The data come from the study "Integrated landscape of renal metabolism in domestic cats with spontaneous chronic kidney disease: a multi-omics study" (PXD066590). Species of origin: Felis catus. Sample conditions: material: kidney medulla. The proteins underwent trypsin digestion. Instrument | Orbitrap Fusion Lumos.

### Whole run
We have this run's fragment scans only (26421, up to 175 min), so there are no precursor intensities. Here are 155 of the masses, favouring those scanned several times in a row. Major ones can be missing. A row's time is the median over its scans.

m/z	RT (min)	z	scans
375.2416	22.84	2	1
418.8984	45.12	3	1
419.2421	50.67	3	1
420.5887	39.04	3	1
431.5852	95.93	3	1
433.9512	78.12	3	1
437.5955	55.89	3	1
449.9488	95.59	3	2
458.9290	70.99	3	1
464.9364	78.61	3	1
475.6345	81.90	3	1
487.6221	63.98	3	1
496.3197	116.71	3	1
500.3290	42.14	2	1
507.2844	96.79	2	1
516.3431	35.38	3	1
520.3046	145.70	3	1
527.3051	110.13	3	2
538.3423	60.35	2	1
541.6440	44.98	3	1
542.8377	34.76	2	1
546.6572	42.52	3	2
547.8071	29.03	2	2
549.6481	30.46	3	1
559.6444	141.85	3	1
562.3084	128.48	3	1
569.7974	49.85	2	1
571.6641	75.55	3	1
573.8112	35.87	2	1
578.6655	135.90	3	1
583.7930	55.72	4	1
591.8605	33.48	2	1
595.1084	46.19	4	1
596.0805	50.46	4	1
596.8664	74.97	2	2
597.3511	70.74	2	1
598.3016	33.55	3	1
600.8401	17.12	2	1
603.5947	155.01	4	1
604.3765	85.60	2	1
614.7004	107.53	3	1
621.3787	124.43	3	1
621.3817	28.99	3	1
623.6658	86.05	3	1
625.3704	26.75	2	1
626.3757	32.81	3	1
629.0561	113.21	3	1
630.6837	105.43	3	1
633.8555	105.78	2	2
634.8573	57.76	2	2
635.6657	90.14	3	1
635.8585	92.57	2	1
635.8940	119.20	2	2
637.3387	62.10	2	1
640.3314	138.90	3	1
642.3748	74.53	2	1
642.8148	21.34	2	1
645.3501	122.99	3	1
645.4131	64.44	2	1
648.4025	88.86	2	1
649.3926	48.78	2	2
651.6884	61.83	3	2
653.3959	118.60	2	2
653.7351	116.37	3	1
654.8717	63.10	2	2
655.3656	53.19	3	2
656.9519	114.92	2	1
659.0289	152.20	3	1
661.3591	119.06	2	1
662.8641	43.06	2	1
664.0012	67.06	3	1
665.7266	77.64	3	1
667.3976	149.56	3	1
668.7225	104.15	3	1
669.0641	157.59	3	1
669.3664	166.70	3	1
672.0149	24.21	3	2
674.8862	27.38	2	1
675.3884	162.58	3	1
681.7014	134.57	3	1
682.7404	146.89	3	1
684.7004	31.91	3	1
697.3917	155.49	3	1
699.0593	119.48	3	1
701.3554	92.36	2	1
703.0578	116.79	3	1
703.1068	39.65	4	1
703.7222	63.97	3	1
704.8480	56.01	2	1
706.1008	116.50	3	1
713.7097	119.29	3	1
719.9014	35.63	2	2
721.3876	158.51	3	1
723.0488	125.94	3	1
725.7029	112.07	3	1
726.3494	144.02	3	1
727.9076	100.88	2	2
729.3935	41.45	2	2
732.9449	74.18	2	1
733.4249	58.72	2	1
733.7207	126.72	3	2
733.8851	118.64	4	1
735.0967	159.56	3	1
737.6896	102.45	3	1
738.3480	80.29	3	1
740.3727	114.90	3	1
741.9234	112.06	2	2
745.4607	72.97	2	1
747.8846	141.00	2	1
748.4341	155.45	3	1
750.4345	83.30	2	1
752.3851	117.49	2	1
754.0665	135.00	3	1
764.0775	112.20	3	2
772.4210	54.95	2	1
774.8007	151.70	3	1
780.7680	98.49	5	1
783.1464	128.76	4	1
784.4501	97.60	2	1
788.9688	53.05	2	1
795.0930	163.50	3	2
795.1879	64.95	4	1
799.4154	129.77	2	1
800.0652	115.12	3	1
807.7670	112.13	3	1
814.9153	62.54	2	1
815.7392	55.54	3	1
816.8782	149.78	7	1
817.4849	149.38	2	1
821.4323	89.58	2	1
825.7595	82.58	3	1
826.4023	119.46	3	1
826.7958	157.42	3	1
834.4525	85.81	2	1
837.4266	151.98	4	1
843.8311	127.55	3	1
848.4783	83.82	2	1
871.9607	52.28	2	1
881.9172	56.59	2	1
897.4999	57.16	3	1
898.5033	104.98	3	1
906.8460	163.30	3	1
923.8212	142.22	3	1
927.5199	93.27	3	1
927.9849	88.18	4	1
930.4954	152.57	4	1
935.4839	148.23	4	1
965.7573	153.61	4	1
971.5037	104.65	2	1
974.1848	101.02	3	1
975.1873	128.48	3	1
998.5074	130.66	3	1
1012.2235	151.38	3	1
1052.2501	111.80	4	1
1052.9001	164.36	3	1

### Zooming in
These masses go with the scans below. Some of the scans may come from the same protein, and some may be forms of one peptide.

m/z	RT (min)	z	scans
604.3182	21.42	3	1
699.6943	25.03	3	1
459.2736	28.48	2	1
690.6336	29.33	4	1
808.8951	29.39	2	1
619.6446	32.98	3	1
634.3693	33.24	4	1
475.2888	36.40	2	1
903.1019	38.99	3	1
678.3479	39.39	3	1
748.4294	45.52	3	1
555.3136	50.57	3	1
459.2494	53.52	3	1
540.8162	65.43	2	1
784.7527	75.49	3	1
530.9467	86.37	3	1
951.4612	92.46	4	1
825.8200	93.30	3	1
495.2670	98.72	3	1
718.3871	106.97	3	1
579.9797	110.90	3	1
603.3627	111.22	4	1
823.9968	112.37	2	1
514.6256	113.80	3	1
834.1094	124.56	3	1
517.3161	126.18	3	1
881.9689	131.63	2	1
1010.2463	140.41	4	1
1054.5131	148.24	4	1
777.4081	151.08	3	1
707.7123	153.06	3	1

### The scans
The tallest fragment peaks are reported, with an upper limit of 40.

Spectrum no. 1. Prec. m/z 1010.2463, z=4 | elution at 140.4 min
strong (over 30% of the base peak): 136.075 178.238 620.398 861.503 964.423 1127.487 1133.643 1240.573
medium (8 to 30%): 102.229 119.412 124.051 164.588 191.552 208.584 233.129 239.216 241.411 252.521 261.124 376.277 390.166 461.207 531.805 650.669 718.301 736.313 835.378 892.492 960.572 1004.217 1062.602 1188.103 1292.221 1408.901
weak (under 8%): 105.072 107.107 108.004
Matched peaks: [(376.28, "y1 +K[+229.1629]"), (620.40, "y3 +PF"), (861.50, "y6 +PGS"), (960.57, "y7 +V"), (736.31, "b5"), (835.38, "b6 +V"), (964.42, "b7 +E"), (1127.49, "b8 +Y"), (1240.57, "b9 +I"), (718.30, "b5-18"), (233.13, "PY-28 internal"), (261.12, "PY internal"), (390.17, "PYE internal"), (136.08, "Imm-Y")]
Assignment: [+229.1629]-DGSC[+57.0215]SVEYIPYEAGTYSLNVTYGGHQVPGSPFK[+229.1629], 90%

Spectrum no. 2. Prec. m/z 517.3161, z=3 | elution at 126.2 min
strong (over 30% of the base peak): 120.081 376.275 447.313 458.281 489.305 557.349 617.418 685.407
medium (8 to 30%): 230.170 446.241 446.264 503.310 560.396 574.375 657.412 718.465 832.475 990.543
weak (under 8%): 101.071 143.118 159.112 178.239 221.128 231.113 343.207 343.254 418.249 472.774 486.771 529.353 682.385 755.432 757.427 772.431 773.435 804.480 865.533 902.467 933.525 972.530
Matched peaks: [(376.28, "y1 +K[+229.1629]"), (447.31, "y2 +A"), (560.40, "y3 +L"), (617.42, "y4 +G"), (718.47, "y5 +T"), (865.53, "y6 +F"), (343.25, "b1 +[+229.1629]-L"), (458.28, "b2 +D"), (557.35, "b3 +V"), (685.41, "b4 +Q"), (832.48, "b5 +F"), (933.53, "b6 +T"), (990.54, "b7 +G"), (972.53, "b7-18"), (529.35, "a3"), (657.41, "a4"), (804.48, "a5"), (101.07, "Imm-Q"), (120.08, "Imm-F"), (230.17, "intact tag")]
Assignment: [+229.1629]-LDVQFTGLAK[+229.1629], 99%

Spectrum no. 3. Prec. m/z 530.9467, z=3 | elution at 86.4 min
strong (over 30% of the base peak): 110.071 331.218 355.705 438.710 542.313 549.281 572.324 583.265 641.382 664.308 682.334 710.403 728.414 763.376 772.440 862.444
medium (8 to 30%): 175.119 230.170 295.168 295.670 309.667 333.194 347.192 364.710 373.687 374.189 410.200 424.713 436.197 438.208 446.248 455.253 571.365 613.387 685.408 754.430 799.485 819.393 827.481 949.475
Matched peaks: [(175.12, "y1 +R"), (436.20, "y3 +C[+57.0215]T"), (583.27, "y4 +F"), (682.33, "y5 +V"), (819.39, "y6 +H"), (410.20, "y6^2+"), (572.32, "b4"), (685.41, "b5 +L"), (772.44, "b6 +S"), (455.25, "b7^2+ +H"), (754.43, "b6-18"), (446.25, "b7-18^2+"), (110.07, "Imm-H"), (230.17, "intact tag")]
Assignment: [+229.1629]-VGADLSHVFC[+57.0215]TR, 99%

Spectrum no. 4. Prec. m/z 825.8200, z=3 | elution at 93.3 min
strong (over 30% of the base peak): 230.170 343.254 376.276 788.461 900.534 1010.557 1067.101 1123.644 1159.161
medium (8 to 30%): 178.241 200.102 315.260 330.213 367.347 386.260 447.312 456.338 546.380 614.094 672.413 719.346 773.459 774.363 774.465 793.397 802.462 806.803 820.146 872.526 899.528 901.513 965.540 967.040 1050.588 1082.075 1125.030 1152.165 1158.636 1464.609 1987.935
Matched peaks: [(376.28, "y1 +K[+229.1629]"), (447.31, "y2 +A"), (546.38, "y3 +V"), (900.53, "y6 +PEQ"), (802.46, "y10^2+"), (967.04, "y13^2+ +ETV"), (1010.56, "y14^2+ +S"), (1067.10, "y15^2+ +I"), (343.25, "b1 +[+229.1629]-L"), (456.34, "b2 +I"), (672.41, "b4 +SE"), (773.46, "b5 +T"), (872.53, "b6 +V"), (788.46, "b10^2+"), (901.51, "b12^2+ +PE"), (965.54, "b13^2+ +Q"), (1050.59, "b15^2+ +VA"), (315.26, "a1"), (820.15, "precursor-17^3+"), (230.17, "intact tag")]
Assignment: [+229.1629]-LISETVSVC[+57.0215]K[+229.1629]PEQVAK[+229.1629], 99%

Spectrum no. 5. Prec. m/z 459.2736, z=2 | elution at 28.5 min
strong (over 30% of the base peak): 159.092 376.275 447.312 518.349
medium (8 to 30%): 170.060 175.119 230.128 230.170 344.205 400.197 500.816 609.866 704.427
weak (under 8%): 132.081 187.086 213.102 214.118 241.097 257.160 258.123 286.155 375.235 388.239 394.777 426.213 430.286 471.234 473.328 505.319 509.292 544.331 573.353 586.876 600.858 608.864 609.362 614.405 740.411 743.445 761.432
Matched peaks: no ion series assigned
Assignment: no peptide assigned

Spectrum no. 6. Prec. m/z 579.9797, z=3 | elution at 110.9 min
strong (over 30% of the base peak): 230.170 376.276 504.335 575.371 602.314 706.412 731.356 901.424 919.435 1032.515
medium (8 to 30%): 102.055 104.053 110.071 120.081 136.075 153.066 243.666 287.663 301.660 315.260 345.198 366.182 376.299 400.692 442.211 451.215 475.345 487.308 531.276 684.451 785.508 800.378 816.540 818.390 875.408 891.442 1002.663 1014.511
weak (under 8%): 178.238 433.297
Matched peaks: [(376.28, "y1 +K[+229.1629]"), (504.34, "y2 +Q"), (575.37, "y3 +A"), (706.41, "y4 +M"), (345.20, "b1 +[+229.1629]-D"), (531.28, "b2 +W"), (602.31, "b3 +A"), (731.36, "b4 +E"), (818.39, "b5 +S"), (919.44, "b6 +T"), (1032.52, "b7 +L"), (487.31, "y2-17"), (800.38, "b5-18"), (901.42, "b6-18"), (1014.51, "b7-18"), (891.44, "a6"), (102.06, "Imm-E"), (104.05, "Imm-M"), (230.17, "intact tag")]
Assignment: [+229.1629]-DWAESTLMAQK[+229.1629], 99%

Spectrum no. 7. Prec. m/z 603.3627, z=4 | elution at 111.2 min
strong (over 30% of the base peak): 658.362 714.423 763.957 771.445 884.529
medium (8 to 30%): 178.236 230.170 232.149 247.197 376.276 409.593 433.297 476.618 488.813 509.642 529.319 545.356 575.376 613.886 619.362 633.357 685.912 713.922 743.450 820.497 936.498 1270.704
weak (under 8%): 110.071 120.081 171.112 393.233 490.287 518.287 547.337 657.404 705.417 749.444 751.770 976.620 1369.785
Matched peaks: [(376.28, "y1 +K[+229.1629]"), (619.36, "y3 +EN"), (976.62, "y4 +K[+229.1629]"), (488.81, "y4^2+"), (545.36, "y5^2+ +L"), (613.89, "y6^2+ +H"), (409.59, "y6^3+"), (657.40, "y7^2+ +S"), (685.91, "y8^2+ +G"), (714.42, "y9^2+ +G"), (476.62, "y9^3+"), (763.96, "y10^2+ +V"), (509.64, "y10^3+"), (820.50, "y11^2+ +L"), (547.34, "y11^3+"), (529.32, "b3 +[+229.1629]-GLE"), (658.36, "b4 +E"), (771.45, "b5 +L"), (884.53, "b6 +L"), (705.42, "y9-18^2+"), (743.45, "a5"), (110.07, "Imm-H"), (230.17, "intact tag")]
Assignment: [+229.1629]-GLEELLVGGSHLK[+229.1629]ENK[+229.1629], 99%

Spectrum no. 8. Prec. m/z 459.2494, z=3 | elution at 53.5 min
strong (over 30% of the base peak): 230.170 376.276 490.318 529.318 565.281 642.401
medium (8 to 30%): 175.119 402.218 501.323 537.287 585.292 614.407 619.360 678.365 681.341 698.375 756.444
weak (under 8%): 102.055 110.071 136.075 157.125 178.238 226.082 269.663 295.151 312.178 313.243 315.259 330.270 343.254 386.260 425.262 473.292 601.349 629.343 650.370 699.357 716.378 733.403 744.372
Matched peaks: [(175.12, "y1 +R"), (312.18, "y2 +H"), (425.26, "y3 +L"), (585.29, "y4 +C[+57.0215]"), (698.38, "y5 +L"), (402.22, "b2 +[+229.1629]-DG"), (565.28, "b3 +Y"), (678.37, "b4 +I"), (295.15, "y2-17"), (537.29, "a3"), (650.37, "a4"), (110.07, "Imm-H"), (136.08, "Imm-Y"), (230.17, "intact tag")]
Assignment: [+229.1629]-DGYILC[+57.0215]LHR, 99%

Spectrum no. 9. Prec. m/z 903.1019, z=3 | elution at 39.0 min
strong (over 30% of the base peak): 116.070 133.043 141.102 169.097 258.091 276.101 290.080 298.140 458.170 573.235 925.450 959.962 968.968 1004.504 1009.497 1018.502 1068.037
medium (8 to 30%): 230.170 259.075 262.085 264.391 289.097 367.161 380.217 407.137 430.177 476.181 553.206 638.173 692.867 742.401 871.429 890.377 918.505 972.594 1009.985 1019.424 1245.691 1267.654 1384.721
Matched peaks: [(116.07, "y1 +P"), (276.10, "y2 +C[+57.0215]"), (476.18, "y4 +AE"), (573.24, "y5 +P"), (553.21, "b4"), (890.38, "b7 +VTH"), (1019.42, "b8 +E"), (925.45, "b14^2+"), (968.97, "b15^2+ +S"), (1018.50, "b16^2+ +V"), (1068.04, "b17^2+ +V"), (258.09, "y2-18"), (458.17, "y4-18"), (407.14, "b3-18"), (959.96, "b15-18^2+"), (1009.50, "b16-18^2+"), (1009.99, "b16-17^2+"), (141.10, "PA-28 internal"), (169.10, "PA internal"), (262.09, "TC[+57.0215] internal"), (289.10, "C[+57.0215]Q internal"), (290.08, "EC[+57.0215] internal"), (298.14, "PAE internal"), (133.04, "Imm-C(cam)"), (230.17, "intact tag")]
Assignment: YTC[+57.0215]QVTHEGSTVEK[+229.1629]SVVPAEC[+57.0215]P, 90%

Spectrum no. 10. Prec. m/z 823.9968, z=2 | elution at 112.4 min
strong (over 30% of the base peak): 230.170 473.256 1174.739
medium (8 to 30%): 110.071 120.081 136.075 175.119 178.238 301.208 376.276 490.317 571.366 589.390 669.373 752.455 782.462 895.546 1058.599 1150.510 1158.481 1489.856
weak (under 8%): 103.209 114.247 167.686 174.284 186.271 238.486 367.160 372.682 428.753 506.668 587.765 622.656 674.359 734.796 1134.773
Matched peaks: [(376.28, "y1 +K[+229.1629]"), (490.32, "y2 +N"), (589.39, "y3 +V"), (752.46, "y4 +Y"), (1174.74, "y8"), (301.21, "b1 +[+229.1629]-A"), (473.26, "b3 +GD"), (669.37, "b5 +PV"), (782.46, "b6 +I"), (895.55, "b7 +L"), (1058.60, "b8 +Y"), (136.08, "Imm-Y"), (230.17, "intact tag")]
Assignment: [+229.1629]-AGDPVILYVNK[+229.1629], 99%

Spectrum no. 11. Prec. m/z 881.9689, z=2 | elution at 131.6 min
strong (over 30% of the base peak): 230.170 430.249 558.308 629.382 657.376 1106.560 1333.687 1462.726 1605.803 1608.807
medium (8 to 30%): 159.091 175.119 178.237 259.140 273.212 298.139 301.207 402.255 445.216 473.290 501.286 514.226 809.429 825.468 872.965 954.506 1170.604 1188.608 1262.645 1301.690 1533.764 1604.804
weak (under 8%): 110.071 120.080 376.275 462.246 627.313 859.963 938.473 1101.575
Matched peaks: [(175.12, "y1 +R"), (462.25, "y3 +WT"), (809.43, "y6 +FSI"), (938.47, "y7 +E"), (1106.56, "y9 +PA"), (1262.65, "y11 +GV"), (1333.69, "y12 +A"), (1462.73, "y13 +E"), (301.21, "b1 +[+229.1629]-A"), (430.25, "b2 +E"), (501.29, "b3 +A"), (558.31, "b4 +G"), (657.38, "b5 +V"), (825.47, "b7 +PA"), (954.51, "b8 +E"), (1101.58, "b9 +F"), (1188.61, "b10 +S"), (1301.69, "b11 +I"), (259.14, "y2-17"), (445.22, "y3-17"), (1170.60, "b10-18"), (273.21, "a1"), (402.26, "a2"), (473.29, "a3"), (629.38, "a5"), (872.97, "precursor-18^2+"), (298.14, "PAE internal"), (120.08, "Imm-F"), (159.09, "Imm-W"), (230.17, "intact tag")]
Assignment: [+229.1629]-AEAGVPAEFSIWTR, 99%

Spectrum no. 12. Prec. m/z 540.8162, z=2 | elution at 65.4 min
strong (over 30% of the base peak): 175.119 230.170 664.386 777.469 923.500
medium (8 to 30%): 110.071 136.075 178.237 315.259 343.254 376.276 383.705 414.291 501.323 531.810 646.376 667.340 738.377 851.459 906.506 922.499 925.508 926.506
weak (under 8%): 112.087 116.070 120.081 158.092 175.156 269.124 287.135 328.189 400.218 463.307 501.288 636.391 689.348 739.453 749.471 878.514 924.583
Matched peaks: [(175.12, "y1 +R"), (667.34, "y5"), (738.38, "y6 +A"), (343.25, "b1 +[+229.1629]-L"), (414.29, "b2 +A"), (501.32, "b3 +S"), (664.39, "b4 +Y"), (777.47, "b5 +L"), (906.51, "b6 +E"), (158.09, "y1-17"), (287.14, "y2-17"), (400.22, "y3-17"), (646.38, "b4-18"), (315.26, "a1"), (636.39, "a4"), (749.47, "a5"), (878.51, "a6"), (531.81, "precursor-18^2+"), (112.09, "Imm-R-17"), (136.08, "Imm-Y"), (230.17, "intact tag")]
Assignment: [+229.1629]-LASYLER, 98%

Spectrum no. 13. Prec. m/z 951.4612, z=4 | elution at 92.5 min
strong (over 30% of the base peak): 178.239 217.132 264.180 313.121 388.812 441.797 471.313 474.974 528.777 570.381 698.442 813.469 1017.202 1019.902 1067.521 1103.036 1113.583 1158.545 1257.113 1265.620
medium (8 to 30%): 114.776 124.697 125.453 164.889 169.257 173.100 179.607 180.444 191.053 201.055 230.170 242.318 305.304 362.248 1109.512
Matched peaks: [(471.31, "b2 +[+229.1629]-IQ"), (570.38, "b3 +V"), (698.44, "b4 +Q"), (813.47, "b5 +D"), (1113.58, "b8 +NEG"), (1158.55, "y19-17^2+"), (230.17, "intact tag")]
Assignment: [+229.1629]-IQVQDNEGC[+57.0215]PVEASVK[+229.1629]DNGNGTYSC[+57.0215]SYVPR isolated at M+1, 35%; else [+229.1629]-IQVQDNEGC[+57.0215]PVEASVK[+229.1629]DN[+0.9840]GNGTYSC[+57.0215]SYVPR, 15%; else [+229.1629]-IQVQDNEGC[+57.0215]PVEASVK[+229.1629]DNGN[+0.9840]GTYSC[+57.0215]SYVPR, 10%
A deamidated peptide is hard to tell from a heavier isotope of the unmodified one.

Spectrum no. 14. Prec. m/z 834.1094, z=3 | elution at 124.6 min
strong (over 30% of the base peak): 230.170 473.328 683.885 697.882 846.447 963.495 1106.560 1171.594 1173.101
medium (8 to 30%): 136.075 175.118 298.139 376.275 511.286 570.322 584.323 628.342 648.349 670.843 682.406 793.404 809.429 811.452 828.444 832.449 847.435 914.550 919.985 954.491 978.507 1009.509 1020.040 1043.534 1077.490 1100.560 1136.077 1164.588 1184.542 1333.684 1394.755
Compared with scan 11, this peptide measures about 737.38 Da heavier. Recurring here: that scan's y1, y6, y9 and y12. Moved by the same mass: scan 11's b5 to 1394.76 (b13 here).
Matched peaks: [(175.12, "y1 +R"), (809.43, "y6"), (1009.51, "y8 +AE"), (1106.56, "y9 +P"), (1333.68, "y12 +AGV"), (1043.53, "y19^2+"), (1100.56, "y21^2+ +GG"), (682.41, "b6"), (811.45, "b7 +E"), (584.32, "b10^2+ +RAE"), (648.35, "b12^2+ +AG"), (1394.76, "b13 +V"), (697.88, "b13^2+"), (846.45, "b16^2+ +PAE"), (919.99, "b17^2+ +F"), (963.50, "b18^2+ +S"), (1020.04, "b19^2+ +I"), (511.29, "b9-17^2+"), (954.49, "b18-18^2+"), (298.14, "PAE internal"), (230.17, "intact tag")]
Assignment: [+229.1629]-AGGPGLERAEAGVPAEFSIWTR, 99%

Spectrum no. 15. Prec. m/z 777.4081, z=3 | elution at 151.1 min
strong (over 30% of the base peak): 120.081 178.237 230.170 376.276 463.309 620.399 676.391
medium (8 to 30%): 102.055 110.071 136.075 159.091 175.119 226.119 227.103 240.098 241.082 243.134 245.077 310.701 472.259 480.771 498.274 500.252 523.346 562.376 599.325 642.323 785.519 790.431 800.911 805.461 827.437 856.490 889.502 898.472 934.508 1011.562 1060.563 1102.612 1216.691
Matched peaks: [(376.28, "y1 +K[+229.1629]"), (463.31, "y2 +S"), (562.38, "y3 +V"), (805.46, "y5 +EN"), (934.51, "y6 +E"), (500.25, "b5"), (599.33, "b6 +V"), (827.44, "b8 +LD"), (898.47, "b9 +A"), (1011.56, "b10 +L"), (800.91, "y12-18^2+"), (472.26, "a5"), (498.27, "PMGIV internal"), (102.06, "Imm-E"), (230.17, "intact tag")]
Assignment: TPMGIVLDALEQQEENVSK[+229.1629], 99%

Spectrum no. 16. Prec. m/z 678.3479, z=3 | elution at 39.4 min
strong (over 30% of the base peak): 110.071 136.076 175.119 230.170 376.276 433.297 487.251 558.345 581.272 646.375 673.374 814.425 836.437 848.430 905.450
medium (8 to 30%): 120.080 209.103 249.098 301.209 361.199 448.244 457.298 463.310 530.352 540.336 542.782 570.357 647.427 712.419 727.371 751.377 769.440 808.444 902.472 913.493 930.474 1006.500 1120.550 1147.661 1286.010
Matched peaks: [(175.12, "y1 +R"), (581.27, "y5"), (751.38, "y7 +GI"), (848.43, "y8 +P"), (905.45, "y9 +G"), (1006.50, "y10 +T"), (1120.55, "y12 +GG"), (301.21, "b1 +[+229.1629]-A"), (457.30, "b3 +VG"), (558.35, "b4 +T"), (712.42, "b6 +PG"), (769.44, "b7 +G"), (913.49, "b9 +SG"), (540.34, "b4-18"), (530.35, "a4"), (230.17, "intact tag")]
Assignment: [+229.1629]-AVGTPGGSGGGTGPGISTMSR, 99%

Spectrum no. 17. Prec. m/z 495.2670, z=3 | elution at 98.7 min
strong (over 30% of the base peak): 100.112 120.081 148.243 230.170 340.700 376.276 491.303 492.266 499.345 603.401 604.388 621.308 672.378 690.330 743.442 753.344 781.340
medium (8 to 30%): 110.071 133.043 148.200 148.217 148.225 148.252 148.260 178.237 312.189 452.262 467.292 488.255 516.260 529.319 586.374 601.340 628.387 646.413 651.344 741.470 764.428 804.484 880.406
Matched peaks: [(376.28, "y1 +K[+229.1629]"), (491.30, "y2 +D"), (604.39, "y3 +L"), (492.27, "b2 +[+229.1629]-FD"), (621.31, "b3 +E"), (781.34, "b4 +C[+57.0215]"), (880.41, "b5 +V"), (586.37, "y3-18"), (488.26, "y6-17^2+"), (753.34, "a4"), (120.08, "Imm-F"), (133.04, "Imm-C(cam)"), (230.17, "intact tag")]
Assignment: [+229.1629]-FDEC[+57.0215]VLDK[+229.1629], 99%

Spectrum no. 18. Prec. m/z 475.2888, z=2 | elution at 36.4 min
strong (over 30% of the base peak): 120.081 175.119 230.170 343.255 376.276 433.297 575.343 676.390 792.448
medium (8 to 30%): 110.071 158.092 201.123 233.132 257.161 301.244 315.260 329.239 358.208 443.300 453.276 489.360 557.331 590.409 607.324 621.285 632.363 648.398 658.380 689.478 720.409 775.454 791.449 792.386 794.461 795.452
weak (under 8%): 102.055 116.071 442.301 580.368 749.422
Matched peaks: no ion series assigned
Assignment: unassigned

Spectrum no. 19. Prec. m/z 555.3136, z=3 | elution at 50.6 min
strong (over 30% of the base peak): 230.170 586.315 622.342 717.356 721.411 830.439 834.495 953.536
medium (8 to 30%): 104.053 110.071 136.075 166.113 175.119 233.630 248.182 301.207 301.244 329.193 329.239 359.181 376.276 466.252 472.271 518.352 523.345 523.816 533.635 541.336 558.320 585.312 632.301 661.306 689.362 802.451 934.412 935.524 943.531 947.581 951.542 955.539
Matched peaks: [(175.12, "y1 +R"), (329.19, "y3 +GP"), (466.25, "y4 +H"), (233.63, "y4^2+"), (622.34, "y6 +GV"), (721.41, "y7 +V"), (834.50, "y8 +L"), (947.58, "y9 +L"), (301.21, "b1 +[+229.1629]-A"), (472.27, "b3 +GN"), (586.32, "b4 +N"), (717.36, "b5 +M"), (830.44, "b6 +L"), (943.53, "b7 +L"), (558.32, "a4"), (689.36, "a5"), (104.05, "Imm-M"), (110.07, "Imm-H"), (230.17, "intact tag")]
Assignment: [+229.1629]-AGNNMLLVGVHGPR, 99%

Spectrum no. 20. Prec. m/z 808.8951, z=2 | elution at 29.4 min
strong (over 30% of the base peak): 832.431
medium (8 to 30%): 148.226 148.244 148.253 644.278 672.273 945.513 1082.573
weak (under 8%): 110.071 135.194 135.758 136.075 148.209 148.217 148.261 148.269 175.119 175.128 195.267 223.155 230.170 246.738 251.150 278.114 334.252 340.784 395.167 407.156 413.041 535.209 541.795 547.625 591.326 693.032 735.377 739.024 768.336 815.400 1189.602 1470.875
Matched peaks: [(175.12, "y1 +R"), (591.33, "y5"), (735.38, "y7 +GS"), (832.43, "y8 +P"), (945.51, "y9 +I"), (1082.57, "y10 +H"), (541.80, "y10^2+"), (278.11, "b2 +YN"), (407.16, "b3 +E"), (535.21, "b4 +Q"), (672.27, "b5 +H"), (815.40, "y8-17"), (768.34, "b6-17"), (644.28, "a5"), (223.16, "HI-28 internal"), (251.15, "HI internal"), (395.17, "EQH internal"), (110.07, "Imm-H"), (136.08, "Imm-Y")]
Assignment: YNEQHIPGSPFTAR, 99%

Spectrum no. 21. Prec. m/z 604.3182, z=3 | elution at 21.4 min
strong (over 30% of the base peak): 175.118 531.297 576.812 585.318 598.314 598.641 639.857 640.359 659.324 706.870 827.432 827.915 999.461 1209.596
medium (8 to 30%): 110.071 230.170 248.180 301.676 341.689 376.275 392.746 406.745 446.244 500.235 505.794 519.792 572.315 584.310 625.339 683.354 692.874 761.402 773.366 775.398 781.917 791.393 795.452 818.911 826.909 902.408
Matched peaks: [(175.12, "y1 +R"), (659.32, "y5"), (773.37, "y6 +N"), (902.41, "y7 +E"), (999.46, "y8 +P"), (500.24, "y8^2+"), (1209.60, "y10 +PL"), (683.35, "y11^2+ +R"), (446.24, "b2 +[+229.1629]-TD"), (301.68, "b3^2+ +R"), (406.75, "b5^2+ +PL"), (519.79, "b7^2+ +PE"), (576.81, "b8^2+ +N"), (625.34, "b9^2+ +P"), (706.87, "b10^2+ +Y"), (775.40, "b11^2+ +H"), (818.91, "b12^2+ +S"), (585.32, "b3-17"), (341.69, "b4-17^2+"), (795.45, "b5-17"), (598.31, "precursor-18^3+"), (598.64, "precursor-17^3+"), (110.07, "Imm-H"), (230.17, "intact tag")]
Assignment: [+229.1629]-TDRPLPENPYHSR, 99%

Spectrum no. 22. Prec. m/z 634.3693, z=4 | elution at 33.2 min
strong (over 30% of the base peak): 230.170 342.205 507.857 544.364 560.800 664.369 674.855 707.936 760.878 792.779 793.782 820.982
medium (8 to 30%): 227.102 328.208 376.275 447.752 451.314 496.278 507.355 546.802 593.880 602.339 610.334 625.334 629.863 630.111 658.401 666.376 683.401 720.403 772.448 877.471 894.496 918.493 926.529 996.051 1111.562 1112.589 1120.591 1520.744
Matched peaks: [(376.28, "y1 +K[+229.1629]"), (544.36, "y3 +PA"), (451.31, "y4^2+ +K[+229.1629]"), (507.86, "y5^2+ +L"), (593.88, "y7^2+ +GD"), (658.40, "y8^2+ +E"), (707.94, "y9^2+ +V"), (820.98, "y11^2+ +PE"), (926.53, "y13^2+ +PN"), (683.40, "b4"), (342.21, "b4^2+"), (894.50, "b6 +PN"), (447.75, "b6^2+"), (496.28, "b7^2+ +P"), (1120.59, "b8 +E"), (560.80, "b8^2+"), (610.33, "b9^2+ +V"), (674.86, "b10^2+ +E"), (1520.74, "b12 +GD"), (760.88, "b12^2+"), (996.05, "b14^2+ +LK[+229.1629]"), (664.37, "b14^3+"), (720.40, "b16^3+ +PA"), (666.38, "b4-17"), (877.47, "b6-17"), (629.86, "precursor-18^4+"), (630.11, "precursor-17^4+"), (227.10, "PE internal"), (230.17, "intact tag")]
Assignment: [+229.1629]-ARPEPNPEVEGDLK[+229.1629]PAK[+229.1629], 99%

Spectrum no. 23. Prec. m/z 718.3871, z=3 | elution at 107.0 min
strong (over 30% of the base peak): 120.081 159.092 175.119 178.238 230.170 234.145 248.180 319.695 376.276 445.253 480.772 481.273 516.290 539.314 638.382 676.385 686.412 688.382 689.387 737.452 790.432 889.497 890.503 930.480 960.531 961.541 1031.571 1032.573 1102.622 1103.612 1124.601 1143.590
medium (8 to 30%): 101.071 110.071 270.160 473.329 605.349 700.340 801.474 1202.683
Matched peaks: [(175.12, "y1 +R"), (930.48, "y8"), (1143.59, "y11 +GGV"), (539.31, "b3 +[+229.1629]-HTA"), (270.16, "b3^2+"), (638.38, "b4 +V"), (319.70, "b4^2+"), (737.45, "b5 +V"), (1124.60, "b9"), (700.34, "y6-17"), (110.07, "Imm-H"), (120.08, "Imm-F"), (159.09, "Imm-W"), (230.17, "intact tag")]
Assignment: [+229.1629]-HTAVVSWGGVNVPNSPFR, 90%

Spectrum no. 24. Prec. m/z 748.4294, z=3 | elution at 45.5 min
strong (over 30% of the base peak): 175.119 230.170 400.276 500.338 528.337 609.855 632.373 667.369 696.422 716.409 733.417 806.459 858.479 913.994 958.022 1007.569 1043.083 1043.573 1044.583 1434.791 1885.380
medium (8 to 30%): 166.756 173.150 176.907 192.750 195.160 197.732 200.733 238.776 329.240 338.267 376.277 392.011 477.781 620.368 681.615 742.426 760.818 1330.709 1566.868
Matched peaks: [(175.12, "y1 +R"), (632.37, "y6"), (609.86, "y9^2+ +NK[+229.1629]D"), (667.37, "y10^2+ +D"), (1434.79, "y11 +T"), (858.48, "y14^2+ +PAI"), (958.02, "y16^2+ +AQ"), (329.24, "b1 +[+229.1629]-V"), (400.28, "b2 +A"), (528.34, "b3 +Q"), (696.42, "b5 +PA"), (806.46, "b11^2+"), (913.99, "y15-17^2+"), (1007.57, "b8-18"), (500.34, "a3"), (742.43, "precursor-18^3+"), (230.17, "intact tag")]
Assignment: [+229.1629]-VAQPAITDNK[+229.1629]DGTVTVR, 99%

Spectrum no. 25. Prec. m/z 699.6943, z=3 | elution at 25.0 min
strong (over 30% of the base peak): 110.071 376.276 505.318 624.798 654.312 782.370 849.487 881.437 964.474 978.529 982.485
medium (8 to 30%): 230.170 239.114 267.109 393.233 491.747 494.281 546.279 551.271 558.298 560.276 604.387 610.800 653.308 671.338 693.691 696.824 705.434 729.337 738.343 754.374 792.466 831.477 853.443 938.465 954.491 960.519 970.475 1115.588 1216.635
Matched peaks: [(376.28, "y1 +K[+229.1629]"), (505.32, "y2 +E"), (604.39, "y3 +V"), (705.43, "y4 +T"), (792.47, "y5 +S"), (849.49, "y6 +G"), (978.53, "y7 +E"), (1115.59, "y8 +H"), (558.30, "y8^2+"), (1216.64, "y9 +T"), (393.23, "b1 +[+229.1629]-Y"), (494.28, "b2 +T"), (654.31, "b3 +C[+57.0215]"), (782.37, "b4 +Q"), (881.44, "b5 +V"), (982.49, "b6 +T"), (560.28, "b7^2+ +H"), (624.80, "b8^2+ +E"), (653.31, "b9^2+ +G"), (696.82, "b10^2+ +S"), (831.48, "y6-18"), (960.52, "y7-18"), (964.47, "b6-18"), (551.27, "b7-18^2+"), (738.34, "b11-18^2+"), (754.37, "a4"), (853.44, "a5"), (954.49, "a6"), (693.69, "precursor-18^3+"), (239.11, "TH internal"), (267.11, "HE internal"), (110.07, "Imm-H"), (230.17, "intact tag")]
Assignment: [+229.1629]-YTC[+57.0215]QVTHEGSTVEK[+229.1629], 99%

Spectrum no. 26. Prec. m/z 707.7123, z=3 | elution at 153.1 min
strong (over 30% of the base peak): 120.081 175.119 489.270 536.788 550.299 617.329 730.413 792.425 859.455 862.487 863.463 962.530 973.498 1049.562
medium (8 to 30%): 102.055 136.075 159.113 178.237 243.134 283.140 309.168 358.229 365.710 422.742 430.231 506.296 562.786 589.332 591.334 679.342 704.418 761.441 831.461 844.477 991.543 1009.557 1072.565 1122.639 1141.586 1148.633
Matched peaks: [(175.12, "y1 +R"), (550.30, "y4 +FLD"), (679.34, "y5 +E"), (792.43, "y6 +L"), (863.46, "y7 +A"), (962.53, "y8 +V"), (1049.56, "y9 +S"), (1148.63, "y10 +V"), (358.23, "b1 +[+229.1629]-Q"), (489.27, "b2 +M"), (617.33, "b3 +Q"), (730.41, "b4 +L"), (859.46, "b5 +E"), (973.50, "b6 +N"), (1072.57, "b7 +V"), (1141.59, "b8-18"), (589.33, "a3"), (831.46, "a5"), (243.13, "LE internal"), (102.06, "Imm-E"), (120.08, "Imm-F")]
Assignment: [+229.1629]-QMQLENVSVALEFLDR, 99%

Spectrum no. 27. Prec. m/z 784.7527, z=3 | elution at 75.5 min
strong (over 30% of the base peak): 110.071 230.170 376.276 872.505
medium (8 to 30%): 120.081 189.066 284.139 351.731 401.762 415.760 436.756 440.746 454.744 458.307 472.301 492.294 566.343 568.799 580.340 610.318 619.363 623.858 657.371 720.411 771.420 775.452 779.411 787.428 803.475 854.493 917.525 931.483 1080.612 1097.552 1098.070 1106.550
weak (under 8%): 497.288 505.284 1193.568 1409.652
Matched peaks: [(492.29, "y4"), (779.41, "y7 +ATD"), (1106.55, "y10 +PTE"), (1409.65, "y13 +SES"), (351.73, "b2^2+ +[+229.1629]-K[+229.1629]D"), (415.76, "b3^2+ +Q"), (472.30, "b4^2+ +L"), (580.34, "b6^2+ +SE"), (623.86, "b7^2+ +S"), (787.43, "b10^2+ +PTE"), (120.08, "Imm-F"), (230.17, "intact tag")]
Assignment: [+229.1629]-K[+229.1629]DQLSESPTEATDIGFR, 90%

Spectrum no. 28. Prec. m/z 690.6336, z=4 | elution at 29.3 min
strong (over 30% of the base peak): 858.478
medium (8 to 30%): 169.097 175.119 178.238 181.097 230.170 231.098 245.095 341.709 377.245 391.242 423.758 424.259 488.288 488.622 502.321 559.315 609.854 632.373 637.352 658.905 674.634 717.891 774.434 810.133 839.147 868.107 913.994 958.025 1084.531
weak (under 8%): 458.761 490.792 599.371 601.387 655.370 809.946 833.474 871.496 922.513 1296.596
Against scan 24, this peptide measures about 516.24 Da heavier. Shared peaks include that scan's y1, y6, y9^2+, y14^2+ and y16^2+.
Matched peaks: [(175.12, "y1 +R"), (632.37, "y6"), (609.85, "y9^2+ +NK[+229.1629]D"), (717.89, "y11^2+ +TD"), (774.43, "y12^2+ +I"), (809.95, "y13^2+ +A"), (858.48, "y14^2+ +P"), (922.51, "y15^2+ +Q"), (958.03, "y16^2+ +A"), (810.13, "y19^3+ +GK[+229.1629]V"), (839.15, "y20^3+ +S"), (871.50, "y21^3+ +P"), (245.10, "b2 +M[+15.9949]P"), (458.76, "b7^2+"), (913.99, "y15-17^2+"), (181.10, "b2-64"), (674.63, "precursor-64^4+"), (169.10, "PA internal"), (502.32, "SGK[+229.1629] internal"), (599.37, "PSGK[+229.1629] internal"), (601.39, "SGK[+229.1629]V internal"), (230.17, "intact tag")]
Assignment: M[+15.9949]PSGK[+229.1629]VAQPAITDNK[+229.1629]DGTVTVR, 95%

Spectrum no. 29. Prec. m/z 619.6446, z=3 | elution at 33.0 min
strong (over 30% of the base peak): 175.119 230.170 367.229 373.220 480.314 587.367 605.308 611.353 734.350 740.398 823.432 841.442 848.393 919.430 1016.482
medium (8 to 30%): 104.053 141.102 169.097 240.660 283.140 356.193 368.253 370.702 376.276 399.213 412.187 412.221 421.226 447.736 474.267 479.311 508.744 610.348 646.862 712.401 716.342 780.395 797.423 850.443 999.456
Matched peaks: [(175.12, "y1 +R"), (373.22, "y3 +PT"), (474.27, "y4 +T"), (605.31, "y5 +M"), (734.35, "y6 +E"), (848.39, "y7 +N"), (919.43, "y8 +A"), (1016.48, "y9 +P"), (508.74, "y9^2+"), (367.23, "b1 +[+229.1629]-H"), (480.31, "b2 +L"), (240.66, "b2^2+"), (611.35, "b3 +M"), (740.40, "b4 +E"), (370.70, "b4^2+"), (841.44, "b5 +T"), (421.23, "b5^2+"), (356.19, "y3-17"), (716.34, "y6-18"), (999.46, "y9-17"), (823.43, "b5-18"), (412.22, "b5-18^2+"), (712.40, "a4"), (141.10, "PA-28 internal"), (169.10, "PA internal"), (283.14, "PAN internal"), (104.05, "Imm-M"), (230.17, "intact tag")]
Assignment: [+229.1629]-HLMETPANEMTPTR, 99%

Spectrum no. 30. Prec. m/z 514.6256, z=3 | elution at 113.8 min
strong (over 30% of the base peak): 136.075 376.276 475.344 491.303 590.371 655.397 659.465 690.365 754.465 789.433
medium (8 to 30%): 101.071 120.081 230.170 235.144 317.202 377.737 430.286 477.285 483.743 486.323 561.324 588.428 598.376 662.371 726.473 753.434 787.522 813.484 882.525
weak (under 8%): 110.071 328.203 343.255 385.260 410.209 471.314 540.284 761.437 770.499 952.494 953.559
Matched peaks: [(376.28, "y1 +K[+229.1629]"), (491.30, "y2 +D"), (590.37, "y3 +V"), (753.43, "y4 +Y"), (317.20, "b1 +[+229.1629]-S"), (561.32, "b3 +PF"), (690.37, "b4 +E"), (789.43, "b5 +V"), (952.49, "b6 +Y"), (662.37, "a4"), (761.44, "a5"), (120.08, "Imm-F"), (136.08, "Imm-Y"), (230.17, "intact tag")]
Assignment: [+229.1629]-SPFEVYVDK[+229.1629], 99%

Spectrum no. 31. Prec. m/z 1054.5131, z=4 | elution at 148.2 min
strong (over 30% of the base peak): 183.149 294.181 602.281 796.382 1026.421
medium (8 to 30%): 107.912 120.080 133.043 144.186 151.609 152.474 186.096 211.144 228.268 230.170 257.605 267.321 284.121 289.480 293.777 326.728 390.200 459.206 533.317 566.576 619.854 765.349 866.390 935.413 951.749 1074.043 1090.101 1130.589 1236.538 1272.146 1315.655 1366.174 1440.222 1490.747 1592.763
Matched peaks: [(533.32, "y4"), (796.38, "y15^2+"), (1074.04, "y20^2+"), (1130.59, "y21^2+ +I"), (1272.15, "y24^2+ +PAD"), (1315.66, "y25^2+ +S"), (1366.17, "y26^2+ +T"), (390.20, "b1 +[+229.1629]-C[+57.0215]"), (602.28, "b3 +PD"), (765.35, "b4 +Y"), (866.39, "b5 +T"), (1026.42, "b6 +C[+57.0215]"), (183.15, "PI-28 internal"), (211.14, "PI internal"), (120.08, "Imm-F"), (133.04, "Imm-C(cam)"), (230.17, "intact tag")]
Assignment: [+229.1629]-C[+57.0215]PDYTC[+57.0215]PITFTSPADITILLDGSASVGSHNFDTTRR, 90%

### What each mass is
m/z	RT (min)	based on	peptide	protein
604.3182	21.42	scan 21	[+229.1629]-TDRPLPENPYHSR	NDUFA8
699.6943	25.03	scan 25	[+229.1629]-YTC[+57.0215]QVTHEGSTVEK[+229.1629]	IgG lambda chain constant region (A0A291NH60)
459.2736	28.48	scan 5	unknown	-
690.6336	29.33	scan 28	M[+15.9949]PSGK[+229.1629]VAQPAITDNK[+229.1629]DGTVTVR	FLNA
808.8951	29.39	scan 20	YNEQHIPGSPFTAR	FLNA
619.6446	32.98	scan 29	[+229.1629]-HLMETPANEMTPTR	LAP3
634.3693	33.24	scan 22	[+229.1629]-ARPEPNPEVEGDLK[+229.1629]PAK[+229.1629]	NDUFA8
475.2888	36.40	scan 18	unknown	-
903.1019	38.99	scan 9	YTC[+57.0215]QVTHEGSTVEK[+229.1629]SVVPAEC[+57.0215]P	IgG lambda chain constant region (A0A291NH60)
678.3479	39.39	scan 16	[+229.1629]-AVGTPGGSGGGTGPGISTMSR	PRRC2A
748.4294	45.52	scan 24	[+229.1629]-VAQPAITDNK[+229.1629]DGTVTVR	FLNA
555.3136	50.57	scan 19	[+229.1629]-AGNNMLLVGVHGPR	FLNA
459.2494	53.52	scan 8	[+229.1629]-DGYILC[+57.0215]LHR	LIPA
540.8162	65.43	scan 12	[+229.1629]-LASYLER	KRT18
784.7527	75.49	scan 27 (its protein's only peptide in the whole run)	[+229.1629]-K[+229.1629]DQLSESPTEATDIGFR	PTPN12 (rests on one peptide)
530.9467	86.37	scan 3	[+229.1629]-VGADLSHVFC[+57.0215]TR	CARKD
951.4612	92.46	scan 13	[+229.1629]-IQVQDNEGC[+57.0215]PVEASVK[+229.1629]DNGNGTYSC[+57.0215]SYVPR isolated at M+1 (only a guess)	FLNA, if the peptide is right
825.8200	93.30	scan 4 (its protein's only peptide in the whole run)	[+229.1629]-LISETVSVC[+57.0215]K[+229.1629]PEQVAK[+229.1629]	3-dehydrosphinganine reductase (A0ABI7X8I9) (rests on one peptide)
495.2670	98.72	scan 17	[+229.1629]-FDEC[+57.0215]VLDK[+229.1629]	NDUFA8
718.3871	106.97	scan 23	[+229.1629]-HTAVVSWGGVNVPNSPFR	FLNA
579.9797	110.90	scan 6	[+229.1629]-DWAESTLMAQK[+229.1629]	F10
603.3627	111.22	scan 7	[+229.1629]-GLEELLVGGSHLK[+229.1629]ENK[+229.1629]	COL6A1
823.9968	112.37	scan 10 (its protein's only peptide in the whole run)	[+229.1629]-AGDPVILYVNK[+229.1629]	TM9SF1 (rests on one peptide)
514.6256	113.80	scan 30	[+229.1629]-SPFEVYVDK[+229.1629]	FLNA
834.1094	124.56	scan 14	[+229.1629]-AGGPGLERAEAGVPAEFSIWTR	FLNA
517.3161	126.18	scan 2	[+229.1629]-LDVQFTGLAK[+229.1629]	FLNA
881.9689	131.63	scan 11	[+229.1629]-AEAGVPAEFSIWTR	FLNA
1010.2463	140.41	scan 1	[+229.1629]-DGSC[+57.0215]SVEYIPYEAGTYSLNVTYGGHQVPGSPFK[+229.1629]	FLNA
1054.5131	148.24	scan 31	[+229.1629]-C[+57.0215]PDYTC[+57.0215]PITFTSPADITILLDGSASVGSHNFDTTRR	COL6A1
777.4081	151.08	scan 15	TPMGIVLDALEQQEENVSK[+229.1629]	ARL6IP5
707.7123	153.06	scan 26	[+229.1629]-QMQLENVSVALEFLDR	FLNA

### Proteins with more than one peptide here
- Scans 1, 2, 11, 14, 19, 20, 23, 24, 26, 28 and 30: 11 peptides of Calponin-homology (CH) domain-containing protein (FLNA, A0ABI7VSR4). These scans cover residues 101-116, 368-376, 743-760, 907-916, 1407-1439, 1810-1831, 1938-1951, 2243-2264 and 2585-2598 of its 2647 residues. Scan 13 may belong here too.
- Scans 7 and 31: 2 peptides of VWFA domain-containing protein (COL6A1, A0ABI8AFY4). These scans cover residues 136-151 and 814-849 of its 1027 residues.
- Scans 9 and 25: 2 peptides of IgG lambda chain constant region (A0A291NH60). These scans cover residues 50-71 of its 71 residues.
- Scans 17, 21 and 22: 3 peptides of NADH dehydrogenase [ubiquinone] 1 alpha subcomplex subunit 8 (NDUFA8, A0ABI7XNX2). These scans cover residues 204-211 and 230-259 of its 291 residues.